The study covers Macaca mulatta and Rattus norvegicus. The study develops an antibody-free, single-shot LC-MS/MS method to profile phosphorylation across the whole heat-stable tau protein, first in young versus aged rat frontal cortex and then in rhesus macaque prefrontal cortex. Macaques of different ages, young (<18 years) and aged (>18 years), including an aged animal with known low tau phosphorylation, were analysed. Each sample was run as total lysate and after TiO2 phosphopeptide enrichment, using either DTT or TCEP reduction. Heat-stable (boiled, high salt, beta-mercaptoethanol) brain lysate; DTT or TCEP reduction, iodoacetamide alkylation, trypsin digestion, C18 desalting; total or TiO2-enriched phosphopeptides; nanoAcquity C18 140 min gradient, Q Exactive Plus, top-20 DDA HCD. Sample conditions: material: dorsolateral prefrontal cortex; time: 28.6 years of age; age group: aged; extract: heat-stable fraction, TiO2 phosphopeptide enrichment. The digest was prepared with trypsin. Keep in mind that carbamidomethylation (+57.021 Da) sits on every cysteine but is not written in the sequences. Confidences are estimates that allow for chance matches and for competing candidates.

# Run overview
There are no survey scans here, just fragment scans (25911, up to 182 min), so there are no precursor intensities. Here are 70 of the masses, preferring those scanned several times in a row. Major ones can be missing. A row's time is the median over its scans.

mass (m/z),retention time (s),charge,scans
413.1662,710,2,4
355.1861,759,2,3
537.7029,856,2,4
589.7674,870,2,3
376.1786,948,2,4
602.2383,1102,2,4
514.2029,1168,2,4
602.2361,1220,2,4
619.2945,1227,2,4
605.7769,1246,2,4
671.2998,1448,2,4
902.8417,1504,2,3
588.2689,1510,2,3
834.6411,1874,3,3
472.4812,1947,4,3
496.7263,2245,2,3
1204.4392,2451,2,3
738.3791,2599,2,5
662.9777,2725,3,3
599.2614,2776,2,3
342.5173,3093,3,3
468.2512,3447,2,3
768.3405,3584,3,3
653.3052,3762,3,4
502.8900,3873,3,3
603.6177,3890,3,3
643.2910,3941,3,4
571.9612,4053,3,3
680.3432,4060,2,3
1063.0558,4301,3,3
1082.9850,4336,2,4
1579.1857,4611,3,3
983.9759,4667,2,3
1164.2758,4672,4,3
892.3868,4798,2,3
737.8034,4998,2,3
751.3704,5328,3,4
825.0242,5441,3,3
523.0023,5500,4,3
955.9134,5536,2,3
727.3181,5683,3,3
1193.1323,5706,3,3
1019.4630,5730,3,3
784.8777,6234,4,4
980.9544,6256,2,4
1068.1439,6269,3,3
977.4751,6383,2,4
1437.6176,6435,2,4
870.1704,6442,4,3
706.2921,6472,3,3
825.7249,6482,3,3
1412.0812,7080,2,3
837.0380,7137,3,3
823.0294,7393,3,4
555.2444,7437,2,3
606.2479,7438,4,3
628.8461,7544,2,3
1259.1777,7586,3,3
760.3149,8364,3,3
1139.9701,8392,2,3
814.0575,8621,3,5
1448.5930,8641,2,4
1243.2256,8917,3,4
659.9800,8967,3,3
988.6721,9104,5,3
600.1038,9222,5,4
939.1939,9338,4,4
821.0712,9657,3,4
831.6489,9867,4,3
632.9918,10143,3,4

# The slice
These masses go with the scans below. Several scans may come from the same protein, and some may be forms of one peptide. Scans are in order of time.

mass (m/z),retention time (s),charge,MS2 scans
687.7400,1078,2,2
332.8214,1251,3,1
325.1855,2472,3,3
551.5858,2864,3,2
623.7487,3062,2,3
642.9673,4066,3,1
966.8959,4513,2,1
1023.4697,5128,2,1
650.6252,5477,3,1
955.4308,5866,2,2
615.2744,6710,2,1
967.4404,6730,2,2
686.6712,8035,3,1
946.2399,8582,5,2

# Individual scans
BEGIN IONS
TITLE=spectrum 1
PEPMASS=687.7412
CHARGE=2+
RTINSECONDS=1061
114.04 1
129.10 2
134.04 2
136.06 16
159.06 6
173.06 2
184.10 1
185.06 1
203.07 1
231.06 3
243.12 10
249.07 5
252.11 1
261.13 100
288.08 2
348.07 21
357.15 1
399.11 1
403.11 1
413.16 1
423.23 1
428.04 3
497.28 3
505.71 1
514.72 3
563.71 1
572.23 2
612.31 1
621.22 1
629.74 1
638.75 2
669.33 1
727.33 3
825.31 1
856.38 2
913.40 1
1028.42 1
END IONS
Peptide call: KRET[+79.9663]DDEGDDD [99%]
Peak identities: 134.04 [y1] | 231.06 [y2-H2O] | 249.07 [y2] | 403.11 [y4-H2O] | 413.16 [b6++] | 497.28 [b4-H3PO4] | 514.72 [b9-H3PO4++] | 563.71 [b9++] | 572.23 [b10-H3PO4++] | 612.31 [b5-H3PO4] | 621.22 [b10++] | 638.75 [parent-H3PO4++] | 727.33 [b6-H3PO4] | 825.31 [b6] | 856.38 [b7-H3PO4] | 913.40 [b8-H3PO4] | 1028.42 [b9-H3PO4]

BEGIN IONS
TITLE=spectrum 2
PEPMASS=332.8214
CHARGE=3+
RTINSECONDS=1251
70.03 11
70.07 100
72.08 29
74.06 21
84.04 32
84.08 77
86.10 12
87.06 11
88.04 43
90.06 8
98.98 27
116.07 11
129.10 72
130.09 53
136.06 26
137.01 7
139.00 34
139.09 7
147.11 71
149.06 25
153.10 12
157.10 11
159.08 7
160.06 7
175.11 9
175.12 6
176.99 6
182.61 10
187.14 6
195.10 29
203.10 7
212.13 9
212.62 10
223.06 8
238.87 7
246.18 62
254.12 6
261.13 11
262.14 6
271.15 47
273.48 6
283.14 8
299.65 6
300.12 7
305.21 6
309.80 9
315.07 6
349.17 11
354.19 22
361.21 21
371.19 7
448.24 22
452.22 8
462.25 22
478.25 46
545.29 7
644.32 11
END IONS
Peptide call: NRT[+79.9663]PSDVK [99%]
Peak identities: 70.07 [imm P] | 72.08 [imm V] | 74.06 [y1++] | 84.08 [imm K-NH3] | 87.06 [a1] | 88.04 [imm D] | 129.10 [y1-H2O] | 130.09 [y1-NH3] | 147.11 [y1] | 246.18 [y2] | 254.12 [b2-NH3] | 271.15 [b2] | 300.12 [PSD internal] | 354.19 [b3-H3PO4] | 361.21 [y3] | 448.24 [y4] | 545.29 [y5]

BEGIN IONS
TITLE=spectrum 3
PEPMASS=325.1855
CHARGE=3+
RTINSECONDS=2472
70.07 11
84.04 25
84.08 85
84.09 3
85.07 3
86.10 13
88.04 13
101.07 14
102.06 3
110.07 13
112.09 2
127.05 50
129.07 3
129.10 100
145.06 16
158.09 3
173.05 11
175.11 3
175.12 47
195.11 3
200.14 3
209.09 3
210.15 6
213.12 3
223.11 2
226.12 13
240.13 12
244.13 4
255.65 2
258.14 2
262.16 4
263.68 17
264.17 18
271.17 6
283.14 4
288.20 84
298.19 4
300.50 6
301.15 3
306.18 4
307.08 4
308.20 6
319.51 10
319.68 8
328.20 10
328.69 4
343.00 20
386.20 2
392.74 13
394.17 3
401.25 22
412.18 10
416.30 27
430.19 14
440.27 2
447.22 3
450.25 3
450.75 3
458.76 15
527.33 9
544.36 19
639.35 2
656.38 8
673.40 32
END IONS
Peptide call: GDKEQKLR [99%]
Peak identities: 84.04 [imm E-H2O] | 84.08 [imm K-NH3] | 86.10 [imm L/I] | 88.04 [imm D] | 101.07 [imm Q] | 102.06 [imm E] | 112.09 [imm R-NH3] | 145.06 [a2] | 158.09 [y1-NH3] | 173.05 [b2] | 175.12 [y1] | 200.14 [y3-NH3++] | 240.13 [KE-H2O internal] | 244.13 [DK internal] | 258.14 [KE internal] | 264.17 [y4-NH3++] | 271.17 [y2-NH3] | 283.14 [b3-H2O] | 288.20 [y2] | 301.15 [b3] | 306.18 [y7+++] | 319.51 [parent-NH3+++] | 328.20 [y5-H2O++] | 386.20 [KEQ internal] | 392.74 [y6-NH3++] | 401.25 [y6++] | 412.18 [b4-H2O] | 416.30 [y3] | 430.19 [b4] | 450.25 [y7-NH3++] | 450.75 [y7-NH3++ isotope] | 458.76 [y7++] | 527.33 [y4-NH3] | 544.36 [y4] | 656.38 [y5-NH3] | 673.40 [y5]

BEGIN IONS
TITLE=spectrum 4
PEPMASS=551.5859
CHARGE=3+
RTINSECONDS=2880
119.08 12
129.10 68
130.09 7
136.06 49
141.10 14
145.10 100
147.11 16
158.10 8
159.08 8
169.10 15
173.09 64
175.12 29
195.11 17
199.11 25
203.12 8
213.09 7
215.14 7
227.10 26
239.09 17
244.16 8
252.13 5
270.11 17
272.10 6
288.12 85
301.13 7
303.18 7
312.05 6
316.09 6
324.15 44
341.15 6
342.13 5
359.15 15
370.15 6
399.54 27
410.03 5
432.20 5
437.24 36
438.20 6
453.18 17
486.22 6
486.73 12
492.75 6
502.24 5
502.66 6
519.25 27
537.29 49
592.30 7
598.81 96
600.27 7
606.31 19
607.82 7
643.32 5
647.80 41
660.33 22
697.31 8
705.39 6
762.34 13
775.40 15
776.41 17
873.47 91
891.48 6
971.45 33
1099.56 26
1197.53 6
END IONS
Peptide call: TADAPPEPAVS[+79.9663]PHQR [99%]
Peak identities: 141.10 [AP-CO internal] | 145.10 [a2] | 169.10 [AP internal] | 173.09 [b2] | 175.12 [y1] | 195.11 [PP internal] | 199.11 [PE-CO internal] | 227.10 [PE internal] | 270.11 [b3-H2O] | 288.12 [b3] | 303.18 [y2] | 324.15 [PPE internal] | 341.15 [b4-H2O] | 359.15 [b4] | 437.24 [y8-H3PO4++] | 438.20 [b5-H2O] | 486.22 [y8++] | 537.29 [y4] | 598.81 [y11-H3PO4++] | 606.31 [y5-H3PO4] | 647.80 [y11++] | 776.41 [y7-H3PO4] | 873.47 [y8-H3PO4] | 971.45 [y8] | 1099.56 [y10-H3PO4] | 1197.53 [y10]

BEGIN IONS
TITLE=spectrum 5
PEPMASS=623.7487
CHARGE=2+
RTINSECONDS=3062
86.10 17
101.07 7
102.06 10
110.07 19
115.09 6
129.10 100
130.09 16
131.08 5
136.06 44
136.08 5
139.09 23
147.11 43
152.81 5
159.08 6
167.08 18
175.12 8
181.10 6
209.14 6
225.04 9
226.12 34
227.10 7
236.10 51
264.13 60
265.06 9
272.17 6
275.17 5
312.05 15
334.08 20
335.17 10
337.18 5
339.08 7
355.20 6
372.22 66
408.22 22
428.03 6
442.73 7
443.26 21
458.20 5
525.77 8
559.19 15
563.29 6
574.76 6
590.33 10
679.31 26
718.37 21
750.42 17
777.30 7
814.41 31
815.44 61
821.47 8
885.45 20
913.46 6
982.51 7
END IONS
Peptide call: S[+79.9663]PS[+79.9663]PQFAPQK [99%]
Peak identities: 101.07 [imm Q] | 129.10 [y1-H2O] | 130.09 [y1-NH3] | 147.11 [y1] | 167.08 [b2-H3PO4] | 265.06 [b2] | 275.17 [y2] | 334.08 [b3-H3PO4] | 372.22 [y3] | 408.22 [y7++] | 442.73 [y8-H3PO4++] | 443.26 [y4] | 559.19 [b5-H3PO4] | 574.76 [parent-H3PO4++] | 590.33 [y5] | 777.30 [b7-H3PO4] | 815.44 [y7]

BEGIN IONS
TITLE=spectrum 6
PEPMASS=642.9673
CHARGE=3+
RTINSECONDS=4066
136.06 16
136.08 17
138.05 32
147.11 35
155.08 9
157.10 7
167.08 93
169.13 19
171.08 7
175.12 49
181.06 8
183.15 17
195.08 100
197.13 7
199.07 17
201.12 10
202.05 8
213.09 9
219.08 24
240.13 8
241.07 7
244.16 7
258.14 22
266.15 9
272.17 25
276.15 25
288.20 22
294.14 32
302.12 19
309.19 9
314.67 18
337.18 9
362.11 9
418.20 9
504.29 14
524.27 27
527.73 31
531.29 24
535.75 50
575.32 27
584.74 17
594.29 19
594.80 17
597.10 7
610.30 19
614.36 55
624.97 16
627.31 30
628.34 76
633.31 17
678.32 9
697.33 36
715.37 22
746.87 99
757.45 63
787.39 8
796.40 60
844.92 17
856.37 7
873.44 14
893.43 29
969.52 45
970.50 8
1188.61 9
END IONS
Peptide call: AS[+79.9663]PVVEDRPEKDFTEK [90%]
Peak identities: 147.11 [y1] | 258.14 [y2-H2O] | 276.15 [y2] | 337.18 [b4-H3PO4] | 524.27 [y4] | 610.30 [parent-H3PO4+++] | 697.33 [y11++] | 746.87 [y12++] | 787.39 [y13-H2O++] | 796.40 [y13++] | 844.92 [y14++]

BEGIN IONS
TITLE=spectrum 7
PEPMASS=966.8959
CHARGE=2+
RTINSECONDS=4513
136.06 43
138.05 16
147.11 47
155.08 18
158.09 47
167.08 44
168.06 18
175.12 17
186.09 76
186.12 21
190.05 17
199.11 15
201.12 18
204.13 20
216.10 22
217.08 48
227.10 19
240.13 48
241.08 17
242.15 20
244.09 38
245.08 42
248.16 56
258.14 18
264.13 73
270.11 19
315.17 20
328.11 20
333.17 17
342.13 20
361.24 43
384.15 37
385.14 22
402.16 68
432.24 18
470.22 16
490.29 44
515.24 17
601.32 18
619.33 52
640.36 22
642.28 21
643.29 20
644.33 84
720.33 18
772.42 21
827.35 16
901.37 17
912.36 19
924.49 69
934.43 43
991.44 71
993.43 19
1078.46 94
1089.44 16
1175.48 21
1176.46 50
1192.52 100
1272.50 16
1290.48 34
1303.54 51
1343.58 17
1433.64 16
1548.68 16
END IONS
Peptide call: NATDLQNSGMS[+79.9663]DEELTK [99%]
Peak identities: 147.11 [y1] | 158.09 [a2] | 186.09 [b2] | 217.08 [TD internal] | 242.15 [LQ internal] | 245.08 [DE internal] | 248.16 [y2] | 270.11 [b3-NH3] | 361.24 [y3] | 384.15 [b4-H2O] | 385.14 [b4-NH3] | 402.16 [b4] | 490.29 [y4] | 515.24 [b5] | 601.32 [y5-H2O] | 619.33 [y5] | 643.29 [b6] | 827.35 [b8-NH3] | 901.37 [y7] | 934.43 [y8-H3PO4] | 991.44 [y9-H3PO4] | 1078.46 [y10-H3PO4] | 1176.46 [y10] | 1192.52 [y11-H3PO4] | 1272.50 [y11-H2O] | 1290.48 [y11] | 1433.64 [y13-H3PO4] | 1548.68 [y14-H3PO4]

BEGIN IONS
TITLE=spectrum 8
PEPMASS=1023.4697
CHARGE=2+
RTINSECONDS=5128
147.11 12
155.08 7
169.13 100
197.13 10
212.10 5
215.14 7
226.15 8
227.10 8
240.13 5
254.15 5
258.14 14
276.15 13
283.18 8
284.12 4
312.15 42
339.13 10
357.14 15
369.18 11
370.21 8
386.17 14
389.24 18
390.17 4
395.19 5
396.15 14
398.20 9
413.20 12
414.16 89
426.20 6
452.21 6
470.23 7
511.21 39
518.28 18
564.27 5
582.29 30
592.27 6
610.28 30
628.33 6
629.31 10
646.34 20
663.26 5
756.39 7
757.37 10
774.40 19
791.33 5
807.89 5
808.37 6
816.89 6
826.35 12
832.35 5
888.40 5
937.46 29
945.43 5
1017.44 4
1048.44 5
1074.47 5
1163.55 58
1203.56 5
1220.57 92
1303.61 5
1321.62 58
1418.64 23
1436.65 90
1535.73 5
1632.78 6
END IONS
Peptide call: [-17.0265]-QTSGGPVDTGPEYQQELEK [99%]
Peak identities: 147.11 [y1] | 155.08 [GP internal] | 169.13 [PV-CO internal] | 197.13 [PV internal] | 212.10 [GGP internal] | 227.10 [PE internal] | 254.15 [GPV internal] | 258.14 [y2-H2O] | 276.15 [y2] | 284.12 [GPE internal] | 312.15 [PVD internal] | 339.13 [b4-H2O] | 357.14 [b4] | 369.18 [GPVD internal] | 386.17 [a5] | 389.24 [y3] | 390.17 [PEY internal] | 396.15 [b5-H2O] | 413.20 [PVDT internal] | 414.16 [b5] | 470.23 [PVDTG internal] | 511.21 [b6] | 518.28 [y4] | 582.29 [y9++] | 592.27 [b7-H2O] | 610.28 [b7] | 628.33 [y5-H2O] | 629.31 [y5-NH3] | 646.34 [y5] | 756.39 [y6-H2O] | 757.37 [y6-NH3] | 774.40 [y6] | 807.89 [y14-H2O++] | 808.37 [y14-NH3++] | 816.89 [y14++] | 826.35 [b9] | 937.46 [y7] | 1163.55 [y9] | 1203.56 [y10-NH3] | 1220.57 [y10] | 1303.61 [y11-H2O] | 1321.62 [y11] | 1418.64 [y12-H2O] | 1436.65 [y12] | 1535.73 [y13] | 1632.78 [y14]

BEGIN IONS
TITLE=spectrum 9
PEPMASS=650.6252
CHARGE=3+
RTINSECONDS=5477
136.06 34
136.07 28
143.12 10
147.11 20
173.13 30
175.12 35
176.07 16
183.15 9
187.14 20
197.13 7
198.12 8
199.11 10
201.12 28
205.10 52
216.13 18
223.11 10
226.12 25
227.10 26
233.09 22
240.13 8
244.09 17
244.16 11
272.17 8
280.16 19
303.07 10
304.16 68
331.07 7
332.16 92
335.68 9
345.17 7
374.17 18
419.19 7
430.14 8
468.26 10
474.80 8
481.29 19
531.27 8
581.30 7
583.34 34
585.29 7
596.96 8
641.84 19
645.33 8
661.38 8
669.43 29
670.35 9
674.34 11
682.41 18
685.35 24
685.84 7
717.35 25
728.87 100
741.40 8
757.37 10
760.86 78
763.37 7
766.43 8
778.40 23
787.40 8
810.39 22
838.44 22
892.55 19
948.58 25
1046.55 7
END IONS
Peptide call: S[+79.9663]YVSSGEM[+15.9949]MVGGLAPGRR [50%]; S[+79.9663]YVSSGEMM[+15.9949]VGGLAPGRR [40%]
Peak identities (first sequence): 136.07 [imm Y] | 175.12 [y1] | 226.12 [APG internal] | 233.09 [b2-H3PO4] | 303.07 [a2] | 331.07 [b2] | 332.16 [b3-H3PO4] | 419.19 [b4-H3PO4] | 430.14 [b3] | 468.26 [y4-NH3] | 645.33 [y12++] | 685.35 [y14-CH4SO++] | 717.35 [y14++] | 728.87 [y15-CH4SO++] | 760.86 [y15++] | 766.43 [y8-NH3] | 778.40 [y16-CH4SO++] | 810.39 [y16++]

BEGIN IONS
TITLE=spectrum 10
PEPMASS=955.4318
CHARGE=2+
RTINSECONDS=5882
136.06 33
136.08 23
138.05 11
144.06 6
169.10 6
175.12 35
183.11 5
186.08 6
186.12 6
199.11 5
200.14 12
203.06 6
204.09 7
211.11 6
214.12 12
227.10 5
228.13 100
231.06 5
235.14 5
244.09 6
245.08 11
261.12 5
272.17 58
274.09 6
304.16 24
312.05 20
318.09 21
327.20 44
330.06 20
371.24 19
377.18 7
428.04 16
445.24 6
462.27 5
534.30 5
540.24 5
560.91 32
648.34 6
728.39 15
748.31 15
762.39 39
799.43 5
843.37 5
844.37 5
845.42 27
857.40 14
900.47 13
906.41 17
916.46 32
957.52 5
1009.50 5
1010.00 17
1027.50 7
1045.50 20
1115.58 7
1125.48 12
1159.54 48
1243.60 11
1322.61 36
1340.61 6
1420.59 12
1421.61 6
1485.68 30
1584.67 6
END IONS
Peptide call: INVYYNEAT[+79.9663]GGNYVPR [99%]
Peak identities: 136.08 [imm Y] | 175.12 [y1] | 186.12 [NV-CO internal] | 200.14 [a2] | 211.11 [b2-NH3] | 214.12 [NV internal] | 228.13 [b2] | 244.09 [NE internal] | 272.17 [y2] | 327.20 [b3] | 371.24 [y3] | 377.18 [NVY internal] | 534.30 [y4] | 540.24 [NVYY internal] | 648.34 [y5] | 762.39 [y7] | 845.42 [y8-H3PO4] | 916.46 [y9-H3PO4] | 1045.50 [y10-H3PO4] | 1125.48 [y10-H2O] | 1159.54 [y11-H3PO4] | 1322.61 [y12-H3PO4] | 1420.59 [y12]

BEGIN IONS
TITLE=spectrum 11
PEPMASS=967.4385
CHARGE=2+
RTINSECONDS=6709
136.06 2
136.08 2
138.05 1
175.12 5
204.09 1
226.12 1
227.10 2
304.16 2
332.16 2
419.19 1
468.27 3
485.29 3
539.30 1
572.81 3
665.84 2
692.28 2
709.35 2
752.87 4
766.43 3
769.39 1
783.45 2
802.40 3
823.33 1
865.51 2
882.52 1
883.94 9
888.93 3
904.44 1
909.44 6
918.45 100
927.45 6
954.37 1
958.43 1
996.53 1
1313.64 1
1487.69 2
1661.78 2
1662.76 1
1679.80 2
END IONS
Peptide call: S[+79.9663]YVSSGEMMVGGLAPGRR [99%]
Peak identities: 136.08 [imm Y] | 175.12 [y1] | 226.12 [APG internal] | 332.16 [b3-H3PO4] | 419.19 [b4-H3PO4] | 468.27 [y4-NH3] | 485.29 [y4] | 539.30 [y5-NH3] | 572.81 [y11++] | 665.84 [y13++] | 692.28 [b7-H3PO4] | 709.35 [y14++] | 752.87 [y15++] | 766.43 [y8-NH3] | 783.45 [y8] | 802.40 [y16++] | 823.33 [b8-H3PO4] | 865.51 [y9-NH3] | 882.52 [y9] | 883.94 [y17++] | 918.45 [parent-H3PO4++] | 954.37 [b9-H3PO4] | 958.43 [parent-H2O++] | 996.53 [y10-NH3] | 1313.64 [y13-NH3] | 1487.69 [y15-NH3] | 1661.78 [b17-H3PO4]

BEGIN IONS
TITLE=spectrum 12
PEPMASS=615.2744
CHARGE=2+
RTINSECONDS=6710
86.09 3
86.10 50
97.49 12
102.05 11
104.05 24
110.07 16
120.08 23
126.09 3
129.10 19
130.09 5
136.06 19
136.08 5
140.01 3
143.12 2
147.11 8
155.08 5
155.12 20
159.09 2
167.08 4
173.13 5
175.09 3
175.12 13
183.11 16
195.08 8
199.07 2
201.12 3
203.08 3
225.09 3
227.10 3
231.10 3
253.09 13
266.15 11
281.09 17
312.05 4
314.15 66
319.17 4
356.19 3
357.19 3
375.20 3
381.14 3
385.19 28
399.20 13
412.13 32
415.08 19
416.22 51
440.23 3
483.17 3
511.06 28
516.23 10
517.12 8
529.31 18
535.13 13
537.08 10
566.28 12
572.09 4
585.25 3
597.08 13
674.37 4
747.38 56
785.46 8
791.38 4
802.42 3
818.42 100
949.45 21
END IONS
Peptide call: S[+79.9663]LMAMSLPGSR [99%]
Peak identities: 86.10 [imm L/I] | 104.05 [imm M] | 140.01 [a1] | 155.08 [PG internal] | 173.13 [SL-CO internal] | 175.09 [MA-CO internal] | 175.12 [y1] | 183.11 [b2-H3PO4] | 201.12 [SL internal] | 203.08 [MA internal] | 253.09 [a2] | 281.09 [b2] | 314.15 [b3-H3PO4] | 319.17 [y3] | 385.19 [b4-H3PO4] | 399.20 [y4-NH3] | 412.13 [b3] | 416.22 [y4] | 483.17 [b4] | 516.23 [b5-H3PO4] | 529.31 [y5] | 566.28 [parent-H3PO4++] | 747.38 [y7] | 818.42 [y8] | 949.45 [y9]

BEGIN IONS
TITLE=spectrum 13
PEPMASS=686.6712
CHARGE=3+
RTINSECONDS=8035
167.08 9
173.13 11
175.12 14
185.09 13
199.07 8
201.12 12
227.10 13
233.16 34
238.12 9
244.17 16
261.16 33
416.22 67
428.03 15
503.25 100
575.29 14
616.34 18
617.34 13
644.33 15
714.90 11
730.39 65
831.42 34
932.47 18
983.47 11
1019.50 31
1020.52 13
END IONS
Peptide call: LFSLS[+79.9663]NPSLSTTNLSGPSR [55%]; LFS[+79.9663]LSNPSLSTTNLSGPSR [30%]; LFSLSNPS[+79.9663]LSTTNLSGPSR [10%]
Peak identities (first sequence): 167.08 [PS-H2O internal] | 173.13 [SL-CO internal] | 175.12 [y1] | 185.09 [PS internal] | 201.12 [SL internal] | 233.16 [a2] | 261.16 [b2] | 416.22 [y4] | 503.25 [y5] | 616.34 [y6] | 644.33 [b6-H3PO4] | 730.39 [y7] | 831.42 [y8] | 932.47 [y9] | 1019.50 [y10]

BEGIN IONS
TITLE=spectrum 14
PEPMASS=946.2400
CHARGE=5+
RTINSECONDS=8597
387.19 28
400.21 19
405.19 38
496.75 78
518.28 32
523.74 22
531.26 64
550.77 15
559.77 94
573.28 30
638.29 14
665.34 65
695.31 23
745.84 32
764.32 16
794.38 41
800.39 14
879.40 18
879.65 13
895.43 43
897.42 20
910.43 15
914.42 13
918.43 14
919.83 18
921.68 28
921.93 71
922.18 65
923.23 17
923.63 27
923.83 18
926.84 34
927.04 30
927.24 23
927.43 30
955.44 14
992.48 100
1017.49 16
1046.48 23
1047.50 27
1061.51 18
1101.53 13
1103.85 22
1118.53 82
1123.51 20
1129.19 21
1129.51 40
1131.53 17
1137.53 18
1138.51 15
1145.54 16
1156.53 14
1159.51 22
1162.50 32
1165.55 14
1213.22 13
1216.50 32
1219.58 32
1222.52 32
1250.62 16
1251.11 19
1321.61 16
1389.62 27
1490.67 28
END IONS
Peptide call: not identified

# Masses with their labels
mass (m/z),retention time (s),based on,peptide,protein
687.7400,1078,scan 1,KRET[+79.9663]DDEGDDD,a variant or close relative of Acidic leucine-rich nuclear phosphoprotein 32 family member (A0A8J8XQX6)
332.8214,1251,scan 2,NRT[+79.9663]PSDVK,Acidic leucine-rich nuclear phosphoprotein 32 family member (A0A8J8XQX6)
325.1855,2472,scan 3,GDKEQKLR,Ppp3r1
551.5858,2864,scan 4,TADAPPEPAVS[+79.9663]PHQR,FAM171A1
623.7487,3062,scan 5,S[+79.9663]PS[+79.9663]PQFAPQK,SHROOM2
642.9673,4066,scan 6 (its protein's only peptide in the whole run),AS[+79.9663]PVVEDRPEKDFTEK,LRRFIP1 (rests on one peptide)
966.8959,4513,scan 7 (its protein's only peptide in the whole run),NATDLQNSGMS[+79.9663]DEELTK,PEX19 (rests on one peptide)
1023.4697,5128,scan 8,[-17.0265]-QTSGGPVDTGPEYQQELEK,ATP5PF
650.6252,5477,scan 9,S[+79.9663]YVSSGEM[+15.9949]MVGGLAPGRR (site uncertain),GFAP
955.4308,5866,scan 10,INVYYNEAT[+79.9663]GGNYVPR,a variant or close relative of TUBB
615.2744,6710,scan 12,S[+79.9663]LMAMSLPGSR,Syntaphilin (G7N2Q8)
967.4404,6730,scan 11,S[+79.9663]YVSSGEMMVGGLAPGRR,GFAP
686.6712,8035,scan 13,LFSLS[+79.9663]NPSLSTTNLSGPSR (site uncertain),CRTC3
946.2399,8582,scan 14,unknown,-

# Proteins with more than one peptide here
- Scans 1 and 2: 2 peptides of Acidic leucine-rich nuclear phosphoprotein 32 family member (EGK_17631, A0A8J8XQX6) or of its close relatives.